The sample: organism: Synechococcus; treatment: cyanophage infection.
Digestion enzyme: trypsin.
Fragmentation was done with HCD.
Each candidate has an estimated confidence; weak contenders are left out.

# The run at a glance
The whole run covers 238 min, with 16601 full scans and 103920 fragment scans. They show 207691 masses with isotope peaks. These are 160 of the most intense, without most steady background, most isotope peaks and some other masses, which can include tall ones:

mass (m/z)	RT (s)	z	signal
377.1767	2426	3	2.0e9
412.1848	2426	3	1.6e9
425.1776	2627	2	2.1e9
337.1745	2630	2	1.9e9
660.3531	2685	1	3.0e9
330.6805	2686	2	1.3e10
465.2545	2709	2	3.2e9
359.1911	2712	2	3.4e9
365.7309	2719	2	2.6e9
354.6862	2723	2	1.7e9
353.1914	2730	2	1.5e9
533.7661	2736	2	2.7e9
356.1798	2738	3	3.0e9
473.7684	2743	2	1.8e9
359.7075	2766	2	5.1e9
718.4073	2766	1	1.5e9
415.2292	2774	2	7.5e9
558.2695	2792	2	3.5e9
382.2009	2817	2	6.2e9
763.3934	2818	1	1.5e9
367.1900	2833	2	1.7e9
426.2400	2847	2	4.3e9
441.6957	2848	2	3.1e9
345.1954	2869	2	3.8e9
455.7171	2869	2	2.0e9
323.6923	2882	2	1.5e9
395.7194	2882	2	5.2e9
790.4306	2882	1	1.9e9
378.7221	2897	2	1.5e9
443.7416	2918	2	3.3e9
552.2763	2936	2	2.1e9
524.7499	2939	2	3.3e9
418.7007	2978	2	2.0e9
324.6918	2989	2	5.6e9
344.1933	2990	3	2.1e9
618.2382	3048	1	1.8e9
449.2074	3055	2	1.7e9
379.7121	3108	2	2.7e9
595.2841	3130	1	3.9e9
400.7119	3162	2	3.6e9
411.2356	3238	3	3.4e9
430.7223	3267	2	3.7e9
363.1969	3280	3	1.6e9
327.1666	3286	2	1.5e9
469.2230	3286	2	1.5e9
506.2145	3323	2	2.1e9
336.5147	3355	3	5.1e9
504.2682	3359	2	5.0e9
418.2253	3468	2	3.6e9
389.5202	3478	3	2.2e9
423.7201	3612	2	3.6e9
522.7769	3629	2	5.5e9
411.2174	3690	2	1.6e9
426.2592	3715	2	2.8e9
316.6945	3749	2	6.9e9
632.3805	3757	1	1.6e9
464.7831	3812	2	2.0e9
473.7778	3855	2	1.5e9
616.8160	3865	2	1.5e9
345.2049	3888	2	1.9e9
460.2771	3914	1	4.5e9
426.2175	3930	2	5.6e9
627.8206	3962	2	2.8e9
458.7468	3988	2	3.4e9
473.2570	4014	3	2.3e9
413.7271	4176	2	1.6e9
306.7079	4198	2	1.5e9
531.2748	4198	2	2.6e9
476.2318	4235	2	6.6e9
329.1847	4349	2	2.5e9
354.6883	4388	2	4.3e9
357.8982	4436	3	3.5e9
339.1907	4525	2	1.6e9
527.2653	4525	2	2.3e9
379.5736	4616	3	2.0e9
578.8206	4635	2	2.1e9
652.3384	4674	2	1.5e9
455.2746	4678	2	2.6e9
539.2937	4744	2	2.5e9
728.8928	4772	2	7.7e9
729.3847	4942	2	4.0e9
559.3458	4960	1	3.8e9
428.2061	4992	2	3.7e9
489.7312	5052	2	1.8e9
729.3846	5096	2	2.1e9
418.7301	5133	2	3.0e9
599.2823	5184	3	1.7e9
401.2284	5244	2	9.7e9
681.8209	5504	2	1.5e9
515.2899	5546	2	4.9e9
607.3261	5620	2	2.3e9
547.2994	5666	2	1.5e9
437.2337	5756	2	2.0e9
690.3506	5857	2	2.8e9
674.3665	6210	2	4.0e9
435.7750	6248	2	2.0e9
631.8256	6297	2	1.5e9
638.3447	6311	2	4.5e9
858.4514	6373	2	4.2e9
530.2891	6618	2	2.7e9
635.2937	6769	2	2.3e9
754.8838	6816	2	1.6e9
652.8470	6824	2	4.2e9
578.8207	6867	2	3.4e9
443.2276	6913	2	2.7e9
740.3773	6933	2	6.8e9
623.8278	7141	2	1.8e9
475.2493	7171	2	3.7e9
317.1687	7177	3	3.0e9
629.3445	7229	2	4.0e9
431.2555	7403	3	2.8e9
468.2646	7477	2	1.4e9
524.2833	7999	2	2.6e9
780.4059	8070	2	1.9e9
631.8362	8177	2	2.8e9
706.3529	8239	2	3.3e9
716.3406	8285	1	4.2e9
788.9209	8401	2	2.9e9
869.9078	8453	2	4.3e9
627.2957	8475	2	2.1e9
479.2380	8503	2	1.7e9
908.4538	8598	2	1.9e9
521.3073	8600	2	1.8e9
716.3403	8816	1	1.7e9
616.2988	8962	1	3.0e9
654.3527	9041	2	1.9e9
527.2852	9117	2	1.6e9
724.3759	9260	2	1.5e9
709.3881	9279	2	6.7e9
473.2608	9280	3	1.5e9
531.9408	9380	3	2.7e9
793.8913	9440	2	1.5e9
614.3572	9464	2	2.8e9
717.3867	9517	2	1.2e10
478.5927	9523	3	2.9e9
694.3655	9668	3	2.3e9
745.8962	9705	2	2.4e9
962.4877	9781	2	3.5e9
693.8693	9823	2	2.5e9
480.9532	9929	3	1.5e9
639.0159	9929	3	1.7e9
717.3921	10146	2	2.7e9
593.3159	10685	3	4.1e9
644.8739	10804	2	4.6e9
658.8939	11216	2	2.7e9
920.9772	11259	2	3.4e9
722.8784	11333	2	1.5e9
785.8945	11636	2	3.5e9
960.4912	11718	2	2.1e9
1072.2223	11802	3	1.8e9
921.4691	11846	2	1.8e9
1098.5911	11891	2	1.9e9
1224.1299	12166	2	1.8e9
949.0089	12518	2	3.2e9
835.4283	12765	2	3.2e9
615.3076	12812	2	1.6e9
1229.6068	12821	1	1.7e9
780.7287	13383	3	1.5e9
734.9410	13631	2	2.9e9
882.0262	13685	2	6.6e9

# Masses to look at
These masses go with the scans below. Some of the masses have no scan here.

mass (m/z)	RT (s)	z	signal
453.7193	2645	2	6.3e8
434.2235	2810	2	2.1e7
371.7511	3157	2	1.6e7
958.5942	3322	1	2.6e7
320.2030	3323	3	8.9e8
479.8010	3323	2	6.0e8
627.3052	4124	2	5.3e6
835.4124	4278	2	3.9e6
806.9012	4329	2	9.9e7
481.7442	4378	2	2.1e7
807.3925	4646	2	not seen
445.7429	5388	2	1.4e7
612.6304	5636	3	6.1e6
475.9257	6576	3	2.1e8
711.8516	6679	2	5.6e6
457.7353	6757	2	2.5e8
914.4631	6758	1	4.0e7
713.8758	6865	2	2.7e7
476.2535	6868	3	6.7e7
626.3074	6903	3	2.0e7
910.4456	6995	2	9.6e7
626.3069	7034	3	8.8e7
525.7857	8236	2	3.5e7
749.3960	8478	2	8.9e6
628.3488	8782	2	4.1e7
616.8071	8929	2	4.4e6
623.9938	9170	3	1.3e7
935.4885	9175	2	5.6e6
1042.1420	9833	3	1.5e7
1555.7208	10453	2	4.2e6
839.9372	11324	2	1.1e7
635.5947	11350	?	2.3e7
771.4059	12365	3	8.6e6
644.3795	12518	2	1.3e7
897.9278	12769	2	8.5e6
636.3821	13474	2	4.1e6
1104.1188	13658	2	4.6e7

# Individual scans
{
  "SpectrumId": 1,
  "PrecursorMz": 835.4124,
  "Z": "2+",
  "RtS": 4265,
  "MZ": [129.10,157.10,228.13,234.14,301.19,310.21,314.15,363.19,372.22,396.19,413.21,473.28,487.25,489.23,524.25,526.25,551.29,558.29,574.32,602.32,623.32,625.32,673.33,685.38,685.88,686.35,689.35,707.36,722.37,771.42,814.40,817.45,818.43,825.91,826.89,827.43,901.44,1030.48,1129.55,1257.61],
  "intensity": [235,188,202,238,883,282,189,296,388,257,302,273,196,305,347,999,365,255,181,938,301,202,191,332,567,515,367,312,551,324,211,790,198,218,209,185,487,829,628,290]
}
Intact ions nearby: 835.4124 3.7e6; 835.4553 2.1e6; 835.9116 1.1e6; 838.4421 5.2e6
Fragment assignments: none made
Peptide: unknown

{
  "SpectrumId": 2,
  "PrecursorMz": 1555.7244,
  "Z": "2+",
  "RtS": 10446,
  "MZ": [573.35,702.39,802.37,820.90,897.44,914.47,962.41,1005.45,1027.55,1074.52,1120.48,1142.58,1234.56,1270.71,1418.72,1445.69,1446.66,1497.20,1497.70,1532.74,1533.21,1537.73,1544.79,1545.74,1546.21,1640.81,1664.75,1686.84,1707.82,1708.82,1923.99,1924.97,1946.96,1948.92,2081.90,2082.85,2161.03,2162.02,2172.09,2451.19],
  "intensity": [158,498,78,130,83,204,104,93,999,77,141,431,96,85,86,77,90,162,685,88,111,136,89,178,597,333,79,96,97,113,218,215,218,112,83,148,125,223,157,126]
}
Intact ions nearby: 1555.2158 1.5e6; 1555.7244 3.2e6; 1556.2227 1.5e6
Fragment assignments:
573.35,y4
702.39,y5 +E
914.47,y7 +PD
1027.55,y8 +I
1142.58,y9 +D
1445.69,y12 +STD
1707.82,y14 +YV
1497.20,y26++
802.37,b8
962.41,b9 +C(cam)
897.44,y7-NH3
1546.21,parent-NH3++
1497.70,y26++ iso1
1708.82,y14 iso1
Peptide: DVSMQVAAC(cam)PNVEYVSTDDIPDEIRER at M+2 (prob. 0.85) or other (prob. 0.15)

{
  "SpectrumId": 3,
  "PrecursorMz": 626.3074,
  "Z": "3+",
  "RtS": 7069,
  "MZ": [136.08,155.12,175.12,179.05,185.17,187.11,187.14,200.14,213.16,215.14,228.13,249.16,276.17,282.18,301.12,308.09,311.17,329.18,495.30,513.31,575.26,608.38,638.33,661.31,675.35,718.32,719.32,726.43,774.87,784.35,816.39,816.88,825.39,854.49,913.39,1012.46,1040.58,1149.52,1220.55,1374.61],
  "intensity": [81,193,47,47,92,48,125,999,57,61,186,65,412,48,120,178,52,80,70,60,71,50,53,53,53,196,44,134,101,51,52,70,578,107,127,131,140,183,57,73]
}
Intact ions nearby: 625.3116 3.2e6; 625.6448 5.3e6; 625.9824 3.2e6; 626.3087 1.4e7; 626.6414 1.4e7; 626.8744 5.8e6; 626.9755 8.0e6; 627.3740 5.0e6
Fragment assignments:
175.12,y1 +R
276.17,y2 +T
784.35,y6
913.39,y7 +E
1012.46,y8 +V
1149.52,y9 +H
575.26,y9++
1220.55,y10 +A
661.31,y11++ +T
718.32,y12++ +N
774.87,y13++ +I
825.39,y14++ +T
228.13,b2 +(cam)-GI
329.18,b3 +T
816.39,y14-H2O++
816.88,y14-NH3++
311.17,b3-H2O
200.14,a2
187.14,IT-CO internal
215.14,IT internal
136.08,immonium Y
Peptide: (cam)-GITINTAHVEYETDTR (prob. 0.65) or other (prob. 0.35)

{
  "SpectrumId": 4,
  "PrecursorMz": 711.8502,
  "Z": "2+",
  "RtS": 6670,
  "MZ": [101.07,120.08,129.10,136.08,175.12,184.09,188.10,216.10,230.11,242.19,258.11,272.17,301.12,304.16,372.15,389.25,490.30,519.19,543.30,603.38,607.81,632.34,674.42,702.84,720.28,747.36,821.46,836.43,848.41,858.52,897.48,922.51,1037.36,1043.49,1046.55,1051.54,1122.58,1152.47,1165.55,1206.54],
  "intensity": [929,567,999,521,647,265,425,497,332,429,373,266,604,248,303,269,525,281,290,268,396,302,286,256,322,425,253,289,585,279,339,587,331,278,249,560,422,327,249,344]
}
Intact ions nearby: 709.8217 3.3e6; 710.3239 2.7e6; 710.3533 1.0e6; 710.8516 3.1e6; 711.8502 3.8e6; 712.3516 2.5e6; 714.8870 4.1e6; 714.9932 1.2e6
Fragment assignments:
175.12,y1 +R
389.25,y3 +LT
490.30,y4 +T
603.38,y5 +L
674.42,y6 +A
821.46,y7 +M(ox)
922.51,y8 +T
1051.54,y9 +E
1122.58,y10 +A
301.12,b3 +GDQ
372.15,b4 +A
702.84,parent-H2O++
101.07,immonium Q
Peptide: GDQAETM(ox)ALTLTR (prob. 0.99)

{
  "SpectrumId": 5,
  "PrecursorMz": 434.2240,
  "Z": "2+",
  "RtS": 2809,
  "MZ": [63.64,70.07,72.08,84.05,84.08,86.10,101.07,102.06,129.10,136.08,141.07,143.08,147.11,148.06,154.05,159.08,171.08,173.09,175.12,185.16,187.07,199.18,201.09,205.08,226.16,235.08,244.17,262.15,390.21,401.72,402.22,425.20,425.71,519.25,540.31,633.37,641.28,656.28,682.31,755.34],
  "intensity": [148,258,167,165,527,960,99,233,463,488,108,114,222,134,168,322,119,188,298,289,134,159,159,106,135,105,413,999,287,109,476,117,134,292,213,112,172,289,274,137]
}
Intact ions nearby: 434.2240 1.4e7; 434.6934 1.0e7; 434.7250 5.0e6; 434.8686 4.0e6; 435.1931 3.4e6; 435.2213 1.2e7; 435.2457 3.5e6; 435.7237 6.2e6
Fragment assignments:
147.11,y1 +K
244.17,y2 +P
633.37,y5 +NKF
235.08,b2 +SM(ox)
129.10,y1-H2O
226.16,y2-H2O
171.08,b2-CH4SO
402.22,parent-CH4SO++
425.71,parent-NH3++
70.07,immonium P
84.08,immonium K-NH3
Peptide: SM(ox)NKFPK (prob. 0.90)

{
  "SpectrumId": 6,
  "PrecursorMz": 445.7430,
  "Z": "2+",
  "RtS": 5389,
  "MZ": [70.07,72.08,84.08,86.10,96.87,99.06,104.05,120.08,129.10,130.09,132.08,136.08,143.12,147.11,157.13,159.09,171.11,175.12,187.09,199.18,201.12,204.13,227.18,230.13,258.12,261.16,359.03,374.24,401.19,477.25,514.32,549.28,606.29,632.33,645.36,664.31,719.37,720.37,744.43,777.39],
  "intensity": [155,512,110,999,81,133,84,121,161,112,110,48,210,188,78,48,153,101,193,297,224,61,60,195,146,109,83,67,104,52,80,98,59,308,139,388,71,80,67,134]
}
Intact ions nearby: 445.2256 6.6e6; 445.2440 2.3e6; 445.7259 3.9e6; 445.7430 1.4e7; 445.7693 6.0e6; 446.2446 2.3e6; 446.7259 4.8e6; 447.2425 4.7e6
Fragment assignments:
175.12,y1 +R
549.28,y4 +C(cam)TL
664.31,y5 +D
777.39,y6 +L
227.18,b2 +IL
199.18,a2
86.10,immonium L/I
Peptide: ILDC(cam)TLR (prob. 0.95)

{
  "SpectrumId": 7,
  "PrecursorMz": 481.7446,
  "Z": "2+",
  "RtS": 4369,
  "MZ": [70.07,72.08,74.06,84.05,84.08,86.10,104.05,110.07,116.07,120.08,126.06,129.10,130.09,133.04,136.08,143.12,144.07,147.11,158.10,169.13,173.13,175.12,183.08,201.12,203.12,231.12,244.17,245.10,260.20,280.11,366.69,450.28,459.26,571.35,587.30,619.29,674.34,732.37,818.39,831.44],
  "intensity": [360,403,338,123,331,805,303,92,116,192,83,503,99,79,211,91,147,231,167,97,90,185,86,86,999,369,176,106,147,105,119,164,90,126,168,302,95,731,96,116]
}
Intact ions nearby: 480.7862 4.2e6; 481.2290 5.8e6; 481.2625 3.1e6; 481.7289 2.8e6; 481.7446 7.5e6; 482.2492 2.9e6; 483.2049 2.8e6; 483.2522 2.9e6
Fragment assignments:
147.11,y1 +K
244.17,y2 +P
459.26,y4 +TN
619.29,y5 +C(cam)
732.37,y6 +I
366.69,y6++
831.44,y7 +V
231.12,b2 +MV
129.10,y1-H2O
130.09,y1-NH3
203.12,a2
70.07,immonium P
72.08,immonium V
74.06,immonium T
84.08,immonium K-NH3
86.10,immonium L/I
104.05,immonium M
133.04,immonium C(cam)
Peptide: MVIC(cam)TNPK (prob. 0.99)

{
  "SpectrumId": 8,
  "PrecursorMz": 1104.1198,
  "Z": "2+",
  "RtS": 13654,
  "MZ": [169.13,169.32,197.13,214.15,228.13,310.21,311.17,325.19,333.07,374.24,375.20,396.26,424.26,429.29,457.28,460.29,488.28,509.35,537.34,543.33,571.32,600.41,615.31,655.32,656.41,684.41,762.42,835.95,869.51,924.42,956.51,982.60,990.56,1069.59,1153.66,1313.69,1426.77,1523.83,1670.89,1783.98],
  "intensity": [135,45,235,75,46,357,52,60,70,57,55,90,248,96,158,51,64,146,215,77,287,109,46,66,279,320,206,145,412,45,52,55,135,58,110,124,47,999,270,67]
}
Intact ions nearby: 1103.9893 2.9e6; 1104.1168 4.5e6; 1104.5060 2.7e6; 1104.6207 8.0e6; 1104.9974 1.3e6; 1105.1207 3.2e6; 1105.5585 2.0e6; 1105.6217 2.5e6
Fragment assignments:
374.24,y3 +QVK
600.41,y5 +LL
869.51,y8 +PGD
982.60,y9 +L
1153.66,y11 +GN
1313.69,y12 +C(cam)
1426.77,y13 +I
1523.83,y14 +P
762.42,y14++
1670.89,y15 +F
835.95,y15++
1783.98,y16 +L
990.56,y18++ +PV
228.13,b3 +GGI
325.19,b4 +P
424.26,b5 +V
537.34,b6 +L
684.41,b7 +F
396.26,a5
509.35,a6
656.41,a7
169.13,PV-CO internal
197.13,PV internal
310.21,IPV internal
457.28,PVLF internal
655.32,PIC(cam)GNL internal
Peptide: GGIPVLFPIC(cam)GNLPGDLLQVK (prob. 0.99)

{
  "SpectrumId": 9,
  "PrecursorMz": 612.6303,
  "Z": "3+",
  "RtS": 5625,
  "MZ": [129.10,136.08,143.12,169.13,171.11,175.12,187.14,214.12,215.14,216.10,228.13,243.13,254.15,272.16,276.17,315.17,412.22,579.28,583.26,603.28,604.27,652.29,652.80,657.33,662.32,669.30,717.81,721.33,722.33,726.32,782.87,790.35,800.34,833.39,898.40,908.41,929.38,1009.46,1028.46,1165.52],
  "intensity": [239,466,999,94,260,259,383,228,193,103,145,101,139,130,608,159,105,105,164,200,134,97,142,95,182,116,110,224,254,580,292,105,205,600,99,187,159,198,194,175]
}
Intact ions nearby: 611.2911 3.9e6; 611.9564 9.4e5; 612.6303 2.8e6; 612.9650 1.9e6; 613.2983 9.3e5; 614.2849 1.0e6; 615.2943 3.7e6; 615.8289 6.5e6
Fragment assignments: none made
Peptide: unidentified

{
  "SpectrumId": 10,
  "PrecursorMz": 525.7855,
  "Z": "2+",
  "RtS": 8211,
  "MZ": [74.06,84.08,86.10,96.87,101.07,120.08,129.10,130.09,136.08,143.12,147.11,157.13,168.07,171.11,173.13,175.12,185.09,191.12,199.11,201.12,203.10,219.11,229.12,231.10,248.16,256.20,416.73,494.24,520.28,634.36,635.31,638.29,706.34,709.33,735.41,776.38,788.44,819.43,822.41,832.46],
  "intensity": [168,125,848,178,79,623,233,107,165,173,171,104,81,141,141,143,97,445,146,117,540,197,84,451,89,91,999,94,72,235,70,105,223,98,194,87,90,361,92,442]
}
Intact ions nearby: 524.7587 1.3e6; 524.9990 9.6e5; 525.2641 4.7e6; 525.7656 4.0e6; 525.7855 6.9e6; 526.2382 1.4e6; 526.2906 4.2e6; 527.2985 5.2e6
Fragment assignments:
147.11,y1 +K
248.16,y2 +T
634.36,y5 +WSI
735.41,y6 +T
832.46,y7 +P
416.73,y7++
219.11,b2 +FA
129.10,y1-H2O
130.09,y1-NH3
191.12,a2
171.11,PT-CO internal
173.13,SI-CO internal
199.11,PT internal
201.12,SI internal
74.06,immonium T
84.08,immonium K-NH3
86.10,immonium L/I
120.08,immonium F
Peptide: FAPTWSITK (prob. 0.99)
Probably co-isolated: TELADMLEK/2 at m/z 525.26, with b2 231.10, y4 520.28, y5 635.31, y6 706.34, y7 819.43

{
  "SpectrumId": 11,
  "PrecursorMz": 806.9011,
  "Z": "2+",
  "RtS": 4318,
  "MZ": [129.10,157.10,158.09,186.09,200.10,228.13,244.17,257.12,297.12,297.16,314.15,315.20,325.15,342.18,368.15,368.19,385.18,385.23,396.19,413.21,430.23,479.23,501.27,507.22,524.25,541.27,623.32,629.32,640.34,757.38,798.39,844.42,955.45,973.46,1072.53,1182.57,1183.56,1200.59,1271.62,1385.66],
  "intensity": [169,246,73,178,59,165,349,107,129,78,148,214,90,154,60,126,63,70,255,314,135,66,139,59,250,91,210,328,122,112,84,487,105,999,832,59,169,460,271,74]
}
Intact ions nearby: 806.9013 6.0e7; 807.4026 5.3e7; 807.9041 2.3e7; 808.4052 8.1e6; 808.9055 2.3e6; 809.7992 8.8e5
Fragment assignments:
244.17,y2 +PK
315.20,y3 +A
430.23,y4 +D
501.27,y5 +A
629.32,y7 +GA
757.38,y8 +Q
844.42,y9 +S
973.46,y10 +E
1072.53,y11 +V
1200.59,y12 +Q
1271.62,y13 +A
1385.66,y14 +N
157.10,b2 +GV
228.13,b3 +A
342.18,b4 +N
413.21,b5 +A
541.27,b6 +Q
640.34,b7 +V
1183.56,b13
955.45,y10-H2O
1182.57,y12-H2O
325.15,b4-NH3
396.19,b5-NH3
524.25,b6-NH3
623.32,b7-NH3
129.10,a2
798.39,parent-NH3++
158.09,AN-CO internal
186.09,AN internal
200.10,AQ internal
257.12,ANA internal
314.15,NAQ internal
Peptide: GVANAQVESQGAADAPK (prob. 0.99)

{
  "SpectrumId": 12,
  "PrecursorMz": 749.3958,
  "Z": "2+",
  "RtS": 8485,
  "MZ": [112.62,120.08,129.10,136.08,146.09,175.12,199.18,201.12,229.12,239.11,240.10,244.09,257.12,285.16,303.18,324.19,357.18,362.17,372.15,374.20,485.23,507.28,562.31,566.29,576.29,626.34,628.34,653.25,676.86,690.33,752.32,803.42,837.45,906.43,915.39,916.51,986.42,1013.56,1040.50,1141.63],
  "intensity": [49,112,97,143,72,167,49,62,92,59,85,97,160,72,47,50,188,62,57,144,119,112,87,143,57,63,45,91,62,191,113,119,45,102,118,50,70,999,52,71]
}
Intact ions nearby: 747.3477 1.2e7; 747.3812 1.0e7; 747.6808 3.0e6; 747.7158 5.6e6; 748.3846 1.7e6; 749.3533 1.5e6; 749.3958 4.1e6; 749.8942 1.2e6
Fragment assignments:
175.12,y1 +R
303.18,y2 +Q
576.29,y4 +C(cam)L
690.33,y5 +N
803.42,y6 +L
916.51,y7 +L
1013.56,y8 +P
507.28,y8++
1141.63,y9 +Q
229.12,b2 +LD
357.18,b3 +Q
485.23,b4 +Q
201.12,a2
244.09,DQ internal
257.12,QQ internal
372.15,DQQ internal
Peptide: LDQQPLLNC(cam)LQR (prob. 0.99)

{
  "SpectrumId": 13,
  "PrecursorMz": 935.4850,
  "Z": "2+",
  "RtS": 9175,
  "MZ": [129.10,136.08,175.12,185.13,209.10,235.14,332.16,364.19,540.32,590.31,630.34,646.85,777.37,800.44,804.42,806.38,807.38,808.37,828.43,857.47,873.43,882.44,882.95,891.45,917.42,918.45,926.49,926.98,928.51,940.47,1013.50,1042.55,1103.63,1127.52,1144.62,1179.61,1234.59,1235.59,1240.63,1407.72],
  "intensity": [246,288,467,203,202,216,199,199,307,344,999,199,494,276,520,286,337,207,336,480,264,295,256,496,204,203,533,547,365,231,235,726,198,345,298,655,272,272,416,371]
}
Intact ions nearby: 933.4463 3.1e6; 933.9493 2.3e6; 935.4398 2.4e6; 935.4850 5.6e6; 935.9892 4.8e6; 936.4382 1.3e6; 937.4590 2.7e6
Fragment assignments:
175.12,y1 +R
630.34,y5
800.44,y7 +GI
857.47,y8 +G
928.51,y9 +A
1042.55,y10 +N
1179.61,y11 +H
590.31,y11++
646.85,y12++ +L
1407.72,y13 +D
804.42,y15++ +TV
364.19,b3 +YVT
828.43,b7
1013.50,b9 +NA
1240.63,b12 +GGI
235.14,a2
926.49,parent-H2O++
926.98,parent-NH3++
136.08,immonium Y
Peptide: YVTVDLHNAGGIPQVMR (prob. 0.99)

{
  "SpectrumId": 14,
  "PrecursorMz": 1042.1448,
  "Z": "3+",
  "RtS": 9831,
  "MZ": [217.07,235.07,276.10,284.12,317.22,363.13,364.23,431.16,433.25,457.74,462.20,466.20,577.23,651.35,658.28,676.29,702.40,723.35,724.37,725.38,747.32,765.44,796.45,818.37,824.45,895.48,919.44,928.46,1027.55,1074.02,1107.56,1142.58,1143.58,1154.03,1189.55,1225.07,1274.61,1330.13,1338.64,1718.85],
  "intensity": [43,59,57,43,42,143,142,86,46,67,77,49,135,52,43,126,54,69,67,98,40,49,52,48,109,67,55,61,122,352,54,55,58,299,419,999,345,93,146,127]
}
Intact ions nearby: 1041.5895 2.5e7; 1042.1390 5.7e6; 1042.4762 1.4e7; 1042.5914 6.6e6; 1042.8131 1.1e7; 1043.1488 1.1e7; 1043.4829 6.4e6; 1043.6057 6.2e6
Fragment assignments:
702.40,y5
457.74,y7++ +PD
1027.55,y8 +I
1142.58,y9 +D
723.35,y12++ +STD
1074.02,y18++
1154.03,y19++ +C(cam)
1189.55,y20++ +A
1225.07,y21++ +A
1274.61,y22++ +V
1338.64,y23++ +Q
577.23,b5
676.29,b6 +V
747.32,b7 +A
818.37,b8 +A
1330.13,y23-NH3++
284.12,b3-H2O
431.16,b4-H2O
658.28,b6-H2O
235.07,SM(ox) internal
276.10,M(ox)Q internal
363.13,SM(ox)Q internal
462.20,VSM(ox)Q internal
1143.58,y9 iso1
Peptide: DVSM(ox)QVAAC(cam)PNVEYVSTDDIPDEIRER (prob. 0.90)

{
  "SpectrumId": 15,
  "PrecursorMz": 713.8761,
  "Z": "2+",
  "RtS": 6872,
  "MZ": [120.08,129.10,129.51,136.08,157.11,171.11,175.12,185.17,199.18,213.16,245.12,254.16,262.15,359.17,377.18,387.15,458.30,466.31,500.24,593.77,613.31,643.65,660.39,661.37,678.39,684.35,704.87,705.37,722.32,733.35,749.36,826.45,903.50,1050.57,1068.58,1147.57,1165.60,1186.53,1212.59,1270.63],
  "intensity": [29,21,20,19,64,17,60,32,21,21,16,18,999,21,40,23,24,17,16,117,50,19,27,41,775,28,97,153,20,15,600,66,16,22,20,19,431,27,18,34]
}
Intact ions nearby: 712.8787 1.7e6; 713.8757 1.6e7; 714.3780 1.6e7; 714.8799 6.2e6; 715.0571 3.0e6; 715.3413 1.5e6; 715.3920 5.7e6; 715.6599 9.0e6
Fragment assignments:
175.12,y1 +R
262.15,y2 +S
377.18,y3 +N(deam)
749.36,y6 +PQF
1270.63,y11
254.16,b2 +RP
466.31,b4 +VL
678.39,b6 +PD
903.50,b8 +PQ
1050.57,b9 +F
1165.60,b10 +N(deam)
157.11,y1-H2O
245.12,y2-NH3
359.17,y3-H2O
660.39,b6-H2O
661.37,b6-NH3
1147.57,b10-H2O
704.87,parent-H2O++
705.37,parent-NH3++
185.17,VL-CO internal
213.16,VL internal
120.08,immonium F
Peptide: RPVLPDPQFN(deam)SR (prob. 0.99)

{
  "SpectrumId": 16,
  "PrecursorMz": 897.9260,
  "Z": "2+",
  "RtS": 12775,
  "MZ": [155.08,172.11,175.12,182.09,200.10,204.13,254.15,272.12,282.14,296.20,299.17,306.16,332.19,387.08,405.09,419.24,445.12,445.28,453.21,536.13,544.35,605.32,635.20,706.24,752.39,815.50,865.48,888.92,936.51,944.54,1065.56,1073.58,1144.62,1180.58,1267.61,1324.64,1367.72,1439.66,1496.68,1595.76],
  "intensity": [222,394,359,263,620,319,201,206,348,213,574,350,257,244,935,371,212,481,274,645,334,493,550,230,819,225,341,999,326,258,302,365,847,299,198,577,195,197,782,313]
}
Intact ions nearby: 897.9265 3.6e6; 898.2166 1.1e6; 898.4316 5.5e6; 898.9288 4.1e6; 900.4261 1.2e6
Fragment assignments:
175.12,y1 +R
306.16,y2 +M
419.24,y3 +I
605.32,y4 +W
752.39,y5 +F
865.48,y6 +I
936.51,y7 +A
1065.56,y8 +E
1180.58,y9 +D
1267.61,y10 +S
1324.64,y11 +G
1439.66,y12 +D
1496.68,y13 +G
1595.76,y14 +V
200.10,b2 +QA
299.17,b3 +V
182.09,b2-H2O
282.14,b3-NH3
453.21,b5-H2O
172.11,a2
888.92,parent-H2O++
272.12,VGD internal
Peptide: QAVGDGSDEAIFWIMR (prob. 0.99)
Probably co-isolated: C(cam)TC(cam)MVAEESAIVLQGK/2 at m/z 898.42, with y2 204.13, y3 332.19, y4 445.28, y5 544.35, y8 815.50, y9 944.54, y10 1073.58, y11 1144.62

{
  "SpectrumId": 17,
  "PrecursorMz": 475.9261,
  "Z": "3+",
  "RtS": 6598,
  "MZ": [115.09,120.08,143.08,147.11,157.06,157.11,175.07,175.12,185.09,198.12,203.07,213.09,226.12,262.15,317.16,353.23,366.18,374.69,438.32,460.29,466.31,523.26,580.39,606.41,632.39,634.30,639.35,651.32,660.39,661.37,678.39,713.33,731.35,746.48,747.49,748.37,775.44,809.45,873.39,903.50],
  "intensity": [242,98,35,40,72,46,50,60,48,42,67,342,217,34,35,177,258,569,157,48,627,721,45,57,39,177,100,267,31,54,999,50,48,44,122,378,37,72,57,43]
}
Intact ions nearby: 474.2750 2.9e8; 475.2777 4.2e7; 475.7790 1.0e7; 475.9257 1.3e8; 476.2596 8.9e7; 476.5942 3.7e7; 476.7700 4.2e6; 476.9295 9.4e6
Relative to scan 15, this peptide measures about 0.98 Da lighter. The peaks in common include that scan's b4, b6, b8, y1 and y2. Shifted by that mass: scan 15's y6 to 748.37.
Fragment assignments:
175.12,y1 +R
262.15,y2 +S
523.26,y4 +FN
651.32,y5 +Q
748.37,y6 +P
374.69,y6++
353.23,b3 +RPV
466.31,b4 +L
678.39,b6 +PD
775.44,b7 +P
903.50,b8 +Q
157.11,y1-H2O
634.30,y5-NH3
317.16,y5-H2O++
731.35,y6-NH3
366.18,y6-NH3++
660.39,b6-H2O
438.32,a4
185.09,PD-CO internal
198.12,PQ-CO internal
213.09,PD internal
226.12,PQ internal
120.08,immonium F
Peptide: RPVLPDPQFNSR (prob. 0.99)

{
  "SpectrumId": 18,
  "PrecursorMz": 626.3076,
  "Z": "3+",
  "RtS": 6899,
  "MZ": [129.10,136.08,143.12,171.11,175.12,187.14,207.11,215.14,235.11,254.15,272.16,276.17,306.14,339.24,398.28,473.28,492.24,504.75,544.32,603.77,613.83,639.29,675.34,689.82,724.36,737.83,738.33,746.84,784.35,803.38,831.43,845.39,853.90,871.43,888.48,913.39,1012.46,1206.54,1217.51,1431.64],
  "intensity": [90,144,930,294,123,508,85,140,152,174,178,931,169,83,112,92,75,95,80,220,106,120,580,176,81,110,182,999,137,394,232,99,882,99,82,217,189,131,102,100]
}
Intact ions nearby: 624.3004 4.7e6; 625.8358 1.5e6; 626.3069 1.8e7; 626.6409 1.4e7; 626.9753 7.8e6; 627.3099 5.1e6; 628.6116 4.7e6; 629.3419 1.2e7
Fragment assignments:
175.12,y1 +R
276.17,y2 +T
492.24,y4 +TD
784.35,y6 +YE
913.39,y7 +E
1012.46,y8 +V
1206.54,y9 +H(cam)
603.77,y9++
639.29,y10++ +A
689.82,y11++ +T
746.84,y12++ +N
803.38,y13++ +I
853.90,y14++ +T
171.11,b2 +GI
272.16,b3 +T
737.83,y12-H2O++
738.33,y12-NH3++
845.39,y14-NH3++
254.15,b3-H2O
143.12,a2
187.14,IT-CO internal
215.14,IT internal
136.08,immonium Y
Peptide: GITINTAH(cam)VEYETDTR (prob. 0.90)

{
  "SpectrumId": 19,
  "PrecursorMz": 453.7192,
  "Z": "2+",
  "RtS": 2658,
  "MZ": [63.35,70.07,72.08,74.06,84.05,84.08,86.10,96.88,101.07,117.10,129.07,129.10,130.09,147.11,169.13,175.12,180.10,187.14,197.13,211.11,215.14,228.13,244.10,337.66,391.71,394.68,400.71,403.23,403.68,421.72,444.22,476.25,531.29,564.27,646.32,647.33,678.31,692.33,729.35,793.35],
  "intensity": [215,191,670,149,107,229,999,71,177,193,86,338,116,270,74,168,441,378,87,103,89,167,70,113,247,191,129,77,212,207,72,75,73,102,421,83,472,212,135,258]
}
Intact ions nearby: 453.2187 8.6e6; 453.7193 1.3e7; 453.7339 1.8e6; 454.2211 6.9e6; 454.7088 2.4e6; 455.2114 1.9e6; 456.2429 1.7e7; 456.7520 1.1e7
Fragment assignments:
147.11,y1 +K
403.23,y4 +AGQ
531.29,y5 +Q
646.32,y6 +D
793.35,y7 +M(ox)
129.10,y1-H2O
130.09,y1-NH3
729.35,y7-CH4SO
197.13,b2-CH4SO
421.72,parent-CH4SO++
84.05,immonium Q-NH3
84.08,immonium K-NH3
86.10,immonium L/I
101.07,immonium Q
Peptide: IM(ox)DQAGQK (prob. 0.90)

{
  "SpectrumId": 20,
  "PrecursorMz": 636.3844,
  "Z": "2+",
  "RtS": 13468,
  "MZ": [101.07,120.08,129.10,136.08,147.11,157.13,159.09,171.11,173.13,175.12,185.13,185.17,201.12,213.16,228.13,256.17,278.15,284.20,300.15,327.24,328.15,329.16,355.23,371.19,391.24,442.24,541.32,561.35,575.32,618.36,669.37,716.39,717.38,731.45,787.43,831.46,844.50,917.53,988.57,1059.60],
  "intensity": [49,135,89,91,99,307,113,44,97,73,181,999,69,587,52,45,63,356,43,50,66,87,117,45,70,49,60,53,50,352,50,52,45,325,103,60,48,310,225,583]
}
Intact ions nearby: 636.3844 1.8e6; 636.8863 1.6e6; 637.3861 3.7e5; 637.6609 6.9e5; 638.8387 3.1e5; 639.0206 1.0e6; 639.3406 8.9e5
Fragment assignments:
147.11,y1 +K
278.15,y2 +M
391.24,y3 +L
561.35,y5 +GL
618.36,y6 +G
731.45,y7 +I
917.53,y8 +W
988.57,y9 +A
1059.60,y10 +A
213.16,b2 +VI
284.20,b3 +A
355.23,b4 +A
541.32,b5 +W
129.10,y1-H2O
185.17,a2
327.24,a4
157.13,IA-CO internal
171.11,IG internal
185.13,IA internal
228.13,IGG internal
256.17,IAA internal
329.16,AAW internal
442.24,IAAW internal
159.09,immonium W
Peptide: VIAAWIGGLLMK (prob. 0.99)

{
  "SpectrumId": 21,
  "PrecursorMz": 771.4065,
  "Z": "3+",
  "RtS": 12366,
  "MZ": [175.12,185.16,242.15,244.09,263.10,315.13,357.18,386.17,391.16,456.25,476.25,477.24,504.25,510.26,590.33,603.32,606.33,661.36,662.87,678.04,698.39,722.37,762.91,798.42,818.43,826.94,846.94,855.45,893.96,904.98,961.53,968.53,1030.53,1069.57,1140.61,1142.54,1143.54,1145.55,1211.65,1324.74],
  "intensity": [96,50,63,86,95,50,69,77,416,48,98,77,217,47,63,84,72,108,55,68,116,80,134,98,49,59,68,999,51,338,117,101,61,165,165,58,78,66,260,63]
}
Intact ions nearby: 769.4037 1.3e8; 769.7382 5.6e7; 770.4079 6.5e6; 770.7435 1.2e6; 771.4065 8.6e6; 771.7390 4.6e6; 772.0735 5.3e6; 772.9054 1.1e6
Fragment assignments:
175.12,y1 +R
477.24,y4 +TSN
590.33,y5 +L
661.36,y6 +A
798.42,y7 +H
855.45,y8 +G
968.53,y9 +L
1069.57,y10 +T
1140.61,y11 +A
1211.65,y12 +A
606.33,y12++
1324.74,y13 +I
662.87,y13++
698.39,y14++ +A
762.91,y15++ +E
826.94,y16++ +Q
904.98,y18++ +VG
961.53,y19++ +L
263.10,b2 +FD
391.16,b3 +Q
504.25,b4 +L
603.32,b5 +V
476.25,y9-NH3++
818.43,y16-NH3++
846.94,y17-NH3++
242.15,QL internal
244.09,DQ internal
315.13,GQE internal
357.18,DQL internal
386.17,GQEA internal
456.25,DQLV internal
Peptide: FDQLVGQEAIAATLGHALTSNR (prob. 0.99)

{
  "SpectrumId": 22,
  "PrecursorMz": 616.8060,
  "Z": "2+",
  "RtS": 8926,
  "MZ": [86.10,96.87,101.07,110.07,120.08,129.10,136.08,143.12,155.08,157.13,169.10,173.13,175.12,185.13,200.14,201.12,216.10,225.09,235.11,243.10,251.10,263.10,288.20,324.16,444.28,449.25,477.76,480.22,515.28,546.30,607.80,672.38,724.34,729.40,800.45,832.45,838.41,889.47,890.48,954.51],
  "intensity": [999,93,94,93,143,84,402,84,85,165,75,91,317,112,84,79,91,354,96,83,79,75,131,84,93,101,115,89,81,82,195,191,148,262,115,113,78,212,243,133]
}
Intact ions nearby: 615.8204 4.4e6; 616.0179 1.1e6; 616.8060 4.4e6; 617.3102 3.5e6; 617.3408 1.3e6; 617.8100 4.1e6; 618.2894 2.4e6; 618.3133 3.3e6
Fragment assignments:
175.12,y1 +R
288.20,y2 +L
672.38,y5 +PWT
729.40,y6 +G
800.45,y7 +A
449.25,y8++ +P
954.51,y9 +G
477.76,y9++
251.10,a2
607.80,parent-H2O++
155.08,GP internal
169.10,PA internal
86.10,immonium L/I
136.08,immonium Y
Peptide: YDGPAGPWTLR (prob. 0.99)

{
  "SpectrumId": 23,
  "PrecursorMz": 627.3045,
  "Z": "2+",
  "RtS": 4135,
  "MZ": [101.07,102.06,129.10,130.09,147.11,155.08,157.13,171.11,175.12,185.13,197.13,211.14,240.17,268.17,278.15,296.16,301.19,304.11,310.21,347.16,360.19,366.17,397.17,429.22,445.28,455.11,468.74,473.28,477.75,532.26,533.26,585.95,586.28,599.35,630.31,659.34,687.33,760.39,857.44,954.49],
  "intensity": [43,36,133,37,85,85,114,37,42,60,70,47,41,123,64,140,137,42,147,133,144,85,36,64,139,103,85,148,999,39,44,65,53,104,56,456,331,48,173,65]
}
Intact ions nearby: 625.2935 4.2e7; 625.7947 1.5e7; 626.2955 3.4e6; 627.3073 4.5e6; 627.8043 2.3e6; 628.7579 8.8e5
Fragment assignments:
147.11,y1 +K
659.34,y6
760.39,y7 +T
857.44,y8 +P
429.22,y8++
954.49,y9 +P
477.75,y9++
397.17,b4
129.10,y1-H2O
130.09,y1-NH3
468.74,y9-H2O++
155.08,PG internal
278.15,TPP-H2O internal
296.16,TPP internal
101.07,immonium Q
102.06,immonium E
Peptide: (pyro)-QSTPPTPGQTEK (prob. 0.90)

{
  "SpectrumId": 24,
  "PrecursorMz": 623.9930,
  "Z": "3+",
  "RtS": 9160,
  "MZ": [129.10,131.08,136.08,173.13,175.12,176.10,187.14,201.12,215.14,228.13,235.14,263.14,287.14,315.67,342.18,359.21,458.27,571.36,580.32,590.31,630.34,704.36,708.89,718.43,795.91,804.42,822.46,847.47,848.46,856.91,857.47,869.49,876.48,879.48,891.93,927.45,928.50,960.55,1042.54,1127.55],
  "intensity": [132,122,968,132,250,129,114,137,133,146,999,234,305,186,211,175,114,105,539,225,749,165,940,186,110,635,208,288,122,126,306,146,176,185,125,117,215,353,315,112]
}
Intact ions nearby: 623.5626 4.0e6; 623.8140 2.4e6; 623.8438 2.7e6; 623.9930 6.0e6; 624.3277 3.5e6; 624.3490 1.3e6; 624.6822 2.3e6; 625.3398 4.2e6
Same neutral mass as scan 13, at another charge and at about the same time. Recurring here: that scan's y1, y5, y8, y9, y10, y11++ and y15++.
Fragment assignments:
175.12,y1 +R
630.34,y5
315.67,y5++
857.47,y8 +GGI
928.50,y9 +A
1042.54,y10 +N
590.31,y11++ +H
704.36,y13++ +DL
804.42,y15++ +TV
263.14,b2 +YV
1127.55,b11
795.91,y15-NH3++
235.14,a2
173.13,VT-CO internal
201.12,VT internal
228.13,QV internal
136.08,immonium Y
Peptide: YVTVDLHNAGGIPQVMR (prob. 0.99)

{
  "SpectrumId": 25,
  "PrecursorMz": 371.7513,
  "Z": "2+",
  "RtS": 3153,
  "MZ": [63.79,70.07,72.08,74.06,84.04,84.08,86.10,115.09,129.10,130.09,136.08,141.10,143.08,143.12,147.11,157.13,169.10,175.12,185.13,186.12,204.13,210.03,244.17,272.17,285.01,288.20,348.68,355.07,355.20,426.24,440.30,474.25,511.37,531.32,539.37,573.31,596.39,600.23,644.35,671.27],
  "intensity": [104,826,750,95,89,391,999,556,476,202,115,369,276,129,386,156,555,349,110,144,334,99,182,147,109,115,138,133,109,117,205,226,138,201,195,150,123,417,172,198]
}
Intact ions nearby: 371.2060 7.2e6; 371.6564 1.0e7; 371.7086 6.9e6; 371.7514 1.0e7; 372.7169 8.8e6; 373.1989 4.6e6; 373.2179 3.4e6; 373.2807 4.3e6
Fragment assignments:
147.11,y1 +K
204.13,y2 +G
244.17,y5++ +ALV
440.30,b4
539.37,b5 +V
596.39,b6 +G
129.10,y1-H2O
130.09,y1-NH3
186.12,y2-H2O
511.37,a5
72.08,immonium V
84.08,immonium K-NH3
86.10,immonium L/I
Peptide: RVALVGK (prob. 0.95)

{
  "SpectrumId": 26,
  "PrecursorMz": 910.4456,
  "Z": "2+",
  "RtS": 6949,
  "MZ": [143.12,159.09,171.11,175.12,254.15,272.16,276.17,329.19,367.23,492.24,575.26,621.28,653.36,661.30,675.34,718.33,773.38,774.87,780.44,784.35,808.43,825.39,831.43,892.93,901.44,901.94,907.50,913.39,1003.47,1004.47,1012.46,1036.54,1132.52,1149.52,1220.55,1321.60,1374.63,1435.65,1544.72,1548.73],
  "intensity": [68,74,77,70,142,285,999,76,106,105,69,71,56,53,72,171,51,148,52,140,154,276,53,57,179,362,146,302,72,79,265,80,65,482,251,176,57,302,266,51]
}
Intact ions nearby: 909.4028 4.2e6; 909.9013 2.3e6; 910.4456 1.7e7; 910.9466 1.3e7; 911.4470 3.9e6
Relative to scan 18, this peptide measures about 57.02 Da lighter. Shared peaks include scan 18's b2, b3, y1, y2, y4, y6, y7 and y8. Moved by the same mass, divided by the ion's charge: scan 18's y9 to 1149.52, y9++ to 575.26, y11++ to 661.30, y12++ to 718.33, y13++ to 774.87.
Fragment assignments:
175.12,y1 +R
276.17,y2 +T
492.24,y4 +TD
621.28,y5 +E
784.35,y6 +Y
913.39,y7 +E
1012.46,y8 +V
1149.52,y9 +H
575.26,y9++
1220.55,y10 +A
1321.60,y11 +T
661.30,y11++
1435.65,y12 +N
718.33,y12++
1548.73,y13 +I
774.87,y13++
825.39,y14++ +T
171.11,b2 +GI
272.16,b3 +T
808.43,b8
907.50,b9 +V
1036.54,b10 +E
1544.72,b14
254.15,b3-H2O
367.23,b4-H2O
653.36,b7-H2O
143.12,a2
780.44,a8
901.44,parent-H2O++
901.94,parent-NH3++
Peptide: GITINTAHVEYETDTR (prob. 0.99)

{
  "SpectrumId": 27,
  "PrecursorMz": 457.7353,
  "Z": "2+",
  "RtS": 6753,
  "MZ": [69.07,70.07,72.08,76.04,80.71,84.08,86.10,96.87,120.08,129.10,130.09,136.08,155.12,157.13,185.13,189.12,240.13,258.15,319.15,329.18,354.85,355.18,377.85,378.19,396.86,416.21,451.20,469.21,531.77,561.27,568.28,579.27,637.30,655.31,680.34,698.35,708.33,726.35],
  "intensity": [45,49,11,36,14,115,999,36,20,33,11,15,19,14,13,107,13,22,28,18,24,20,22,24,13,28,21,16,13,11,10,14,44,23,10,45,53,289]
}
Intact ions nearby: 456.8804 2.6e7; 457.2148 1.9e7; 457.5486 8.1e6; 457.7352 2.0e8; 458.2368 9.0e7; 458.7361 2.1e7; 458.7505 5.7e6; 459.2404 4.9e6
Fragment assignments:
76.04,y1 +G
189.12,y2 +I
258.15,b2 +KE
568.28,b4 +YF
655.31,b5 +S
726.35,b6 +A
329.18,y4-H2O
240.13,b2-H2O
637.30,b5-H2O
319.15,b5-H2O++
708.33,b6-H2O
698.35,a6
157.13,AI-CO internal
185.13,AI internal
469.21,YFSA internal
84.08,immonium K-NH3
86.10,immonium L/I
120.08,immonium F
136.08,immonium Y
Peptide: KEYFSAIG (prob. 0.98)

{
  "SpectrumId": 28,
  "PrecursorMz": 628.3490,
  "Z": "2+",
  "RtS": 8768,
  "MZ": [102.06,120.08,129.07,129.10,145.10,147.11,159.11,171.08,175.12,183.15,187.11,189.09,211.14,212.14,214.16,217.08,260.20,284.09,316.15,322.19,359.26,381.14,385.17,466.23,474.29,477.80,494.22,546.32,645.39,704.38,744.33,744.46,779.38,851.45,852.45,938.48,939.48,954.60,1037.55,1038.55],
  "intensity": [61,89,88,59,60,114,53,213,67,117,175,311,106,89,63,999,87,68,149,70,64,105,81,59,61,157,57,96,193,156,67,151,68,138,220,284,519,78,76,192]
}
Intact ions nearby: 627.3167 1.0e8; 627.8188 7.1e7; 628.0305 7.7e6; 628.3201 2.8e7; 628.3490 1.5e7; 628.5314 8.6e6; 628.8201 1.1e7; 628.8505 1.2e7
Fragment assignments:
147.11,y1 +K
546.32,y5
645.39,y6 +V
744.46,y7 +V
954.60,y9 +PL
477.80,y9++
1038.55,b10
129.10,y1-H2O
284.09,b3-H2O
381.14,b4-H2O
494.22,b5-H2O
102.06,a1
Peptide: EGDPLVVLQSAK (prob. 0.99)
Probably co-isolated: TDVSFTEDVLK/2 at m/z 627.32, with b2 217.08, y2 260.20, b3 316.15, y3 359.26, y4 474.29, y6 704.38, y7 851.45, y8 938.48, y9 1037.55

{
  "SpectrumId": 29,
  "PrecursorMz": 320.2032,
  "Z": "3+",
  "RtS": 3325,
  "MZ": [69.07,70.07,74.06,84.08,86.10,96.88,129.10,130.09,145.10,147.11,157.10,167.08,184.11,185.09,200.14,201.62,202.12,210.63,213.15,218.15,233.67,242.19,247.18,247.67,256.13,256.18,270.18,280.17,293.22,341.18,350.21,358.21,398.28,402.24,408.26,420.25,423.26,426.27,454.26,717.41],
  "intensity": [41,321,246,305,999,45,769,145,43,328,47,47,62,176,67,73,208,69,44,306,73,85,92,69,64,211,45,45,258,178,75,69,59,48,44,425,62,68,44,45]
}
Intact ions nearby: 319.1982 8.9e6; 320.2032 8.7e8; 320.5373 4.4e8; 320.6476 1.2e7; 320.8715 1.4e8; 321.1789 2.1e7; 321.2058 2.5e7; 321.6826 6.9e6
Fragment assignments:
147.11,y1 +K
74.06,y1++
218.15,y2 +A
420.25,y4 +TT
210.63,y4++
717.41,y7 +PSI
423.26,y8++ +K
242.19,b2 +LK
426.27,b4 +PS
270.18,b5++ +I
129.10,y1-H2O
130.09,y1-NH3
200.14,y2-H2O
402.24,y4-H2O
201.62,y4-H2O++
350.21,y7-H2O++
408.26,b4-H2O
398.28,a4
157.10,PS-CO internal
167.08,PS-H2O internal
185.09,PS internal
70.07,immonium P
84.08,immonium K-NH3
86.10,immonium L/I
Peptide: LKPSITTAK (prob. 0.99)

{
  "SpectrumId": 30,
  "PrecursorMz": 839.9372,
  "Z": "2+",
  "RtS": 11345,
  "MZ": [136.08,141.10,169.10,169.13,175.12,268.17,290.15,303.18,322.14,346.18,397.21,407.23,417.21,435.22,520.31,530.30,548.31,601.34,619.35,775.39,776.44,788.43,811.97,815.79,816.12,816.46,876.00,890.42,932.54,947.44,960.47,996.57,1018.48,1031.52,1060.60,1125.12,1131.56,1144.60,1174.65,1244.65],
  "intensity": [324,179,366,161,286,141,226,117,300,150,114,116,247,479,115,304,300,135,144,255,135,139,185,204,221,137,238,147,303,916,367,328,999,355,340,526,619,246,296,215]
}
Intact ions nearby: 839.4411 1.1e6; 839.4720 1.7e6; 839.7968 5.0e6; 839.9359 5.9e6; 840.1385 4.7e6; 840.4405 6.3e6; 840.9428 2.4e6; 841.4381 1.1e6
Fragment assignments:
175.12,y1 +R
290.15,y2 +D
775.39,y7
890.42,y8 +D
947.44,y9 +G
1018.48,y10 +A
1131.56,y11 +L
1244.65,y12 +L
435.22,b4
548.31,b5 +L
346.18,b3-H2O
417.21,b4-H2O
530.30,b5-H2O
407.23,a4
520.31,a5
322.14,SYA internal
136.08,immonium Y
Peptide: ISYALLAGDASVLDDR (prob. 0.99)

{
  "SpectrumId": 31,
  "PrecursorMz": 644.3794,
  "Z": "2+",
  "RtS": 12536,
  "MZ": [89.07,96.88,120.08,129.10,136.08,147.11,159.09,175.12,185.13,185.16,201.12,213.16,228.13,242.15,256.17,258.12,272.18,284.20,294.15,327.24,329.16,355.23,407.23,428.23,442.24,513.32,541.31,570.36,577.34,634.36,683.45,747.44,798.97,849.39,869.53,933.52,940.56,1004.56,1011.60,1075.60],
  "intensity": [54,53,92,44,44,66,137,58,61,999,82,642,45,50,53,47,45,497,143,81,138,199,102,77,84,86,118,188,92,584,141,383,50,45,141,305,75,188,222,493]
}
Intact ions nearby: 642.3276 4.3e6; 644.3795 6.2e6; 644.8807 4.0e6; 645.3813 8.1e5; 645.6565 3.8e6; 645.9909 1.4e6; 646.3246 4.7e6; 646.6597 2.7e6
Against scan 20, the neutral mass is about 15.99 Da heavier. Recurring here: scan 20's b2, b3, b4, b5 and y1. Shifted by that mass: scan 20's y2 to 294.15, y3 to 407.23, y5 to 577.34, y6 to 634.36, y7 to 747.44.
Fragment assignments:
147.11,y1 +K
294.15,y2 +M(ox)
407.23,y3 +L
577.34,y5 +GL
634.36,y6 +G
747.44,y7 +I
933.52,y8 +W
1004.56,y9 +A
1075.60,y10 +A
213.16,b2 +VI
284.20,b3 +A
355.23,b4 +A
541.31,b5 +W
129.10,y1-H2O
570.36,y6-CH4SO
683.45,y7-CH4SO
869.53,y8-CH4SO
940.56,y9-CH4SO
1011.60,y10-CH4SO
185.16,a2
327.24,a4
513.32,a5
185.13,IA internal
228.13,IGG internal
256.17,IAA internal
258.12,AW internal
329.16,AAW internal
428.23,AWIG internal
442.24,IAAW internal
159.09,immonium W
Peptide: VIAAWIGGLLM(ox)K (prob. 0.99)

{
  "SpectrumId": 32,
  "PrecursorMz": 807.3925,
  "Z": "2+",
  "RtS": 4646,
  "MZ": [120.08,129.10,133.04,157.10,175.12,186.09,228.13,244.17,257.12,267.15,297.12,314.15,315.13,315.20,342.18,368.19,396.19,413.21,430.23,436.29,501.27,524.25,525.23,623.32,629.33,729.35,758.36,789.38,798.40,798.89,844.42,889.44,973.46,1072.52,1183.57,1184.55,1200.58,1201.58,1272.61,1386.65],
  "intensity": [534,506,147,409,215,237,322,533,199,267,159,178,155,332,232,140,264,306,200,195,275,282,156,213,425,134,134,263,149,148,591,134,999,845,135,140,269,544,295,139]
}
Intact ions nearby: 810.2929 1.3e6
Against scan 11, the neutral mass is about 0.98 Da heavier. The peaks in common include that scan's y2, y3, y4, y5, y7, y9, y10 and y11. Moved by the same mass: that scan's b13 to 1184.55, y12 to 1201.58, y13 to 1272.61, y14 to 1386.65.
Fragment assignments:
244.17,y2 +PK
315.20,y3 +A
430.23,y4 +D
501.27,y5 +A
629.33,y7 +GA
844.42,y9 +SQ
973.46,y10 +E
1072.52,y11 +V
1201.58,y12 +Q(deam)
1272.61,y13 +A
1386.65,y14 +N
729.35,y15++ +A
157.10,b2 +GV
228.13,b3 +A
342.18,b4 +N
413.21,b5 +A
1184.55,b13
1183.57,y12-H2O
396.19,b5-NH3
524.25,b6-H2O
525.23,b6-NH3
623.32,b7-H2O
129.10,a2
186.09,AN internal
257.12,ANA internal
315.13,NAQ(deam) internal
Peptide: GVANAQ(deam)VESQGAADAPK (prob. 0.99)

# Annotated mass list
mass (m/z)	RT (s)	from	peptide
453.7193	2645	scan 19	IM(ox)DQAGQK
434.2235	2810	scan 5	SM(ox)NKFPK
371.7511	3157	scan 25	RVALVGK
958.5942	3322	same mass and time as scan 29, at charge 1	LKPSITTAK
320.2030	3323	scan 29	LKPSITTAK
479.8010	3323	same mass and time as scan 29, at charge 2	LKPSITTAK
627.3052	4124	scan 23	(pyro)-QSTPPTPGQTEK
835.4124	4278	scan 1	not assigned
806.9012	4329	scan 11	GVANAQVESQGAADAPK
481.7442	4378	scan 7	MVIC(cam)TNPK
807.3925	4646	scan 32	GVANAQ(deam)VESQGAADAPK
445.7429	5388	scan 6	ILDC(cam)TLR
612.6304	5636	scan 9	not assigned
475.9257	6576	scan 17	RPVLPDPQFNSR
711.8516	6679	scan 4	GDQAETM(ox)ALTLTR
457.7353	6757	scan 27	KEYFSAIG
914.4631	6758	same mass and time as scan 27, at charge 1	KEYFSAIG
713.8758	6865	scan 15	RPVLPDPQFN(deam)SR
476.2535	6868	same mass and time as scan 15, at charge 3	RPVLPDPQFN(deam)SR
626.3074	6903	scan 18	GITINTAH(cam)VEYETDTR
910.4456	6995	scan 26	GITINTAHVEYETDTR
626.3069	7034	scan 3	(cam)-GITINTAHVEYETDTR (uncertain)
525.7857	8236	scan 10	FAPTWSITK
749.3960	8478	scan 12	LDQQPLLNC(cam)LQR
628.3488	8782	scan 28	EGDPLVVLQSAK
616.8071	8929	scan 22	YDGPAGPWTLR
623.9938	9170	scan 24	YVTVDLHNAGGIPQVMR
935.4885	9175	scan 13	YVTVDLHNAGGIPQVMR
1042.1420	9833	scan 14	DVSM(ox)QVAAC(cam)PNVEYVSTDDIPDEIRER
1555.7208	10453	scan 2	DVSMQVAAC(cam)PNVEYVSTDDIPDEIRER at M+2
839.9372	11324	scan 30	ISYALLAGDASVLDDR
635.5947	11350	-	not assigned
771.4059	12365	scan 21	FDQLVGQEAIAATLGHALTSNR
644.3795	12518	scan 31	VIAAWIGGLLM(ox)K
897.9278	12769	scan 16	QAVGDGSDEAIFWIMR
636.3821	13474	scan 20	VIAAWIGGLLMK
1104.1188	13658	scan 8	GGIPVLFPIC(cam)GNLPGDLLQVK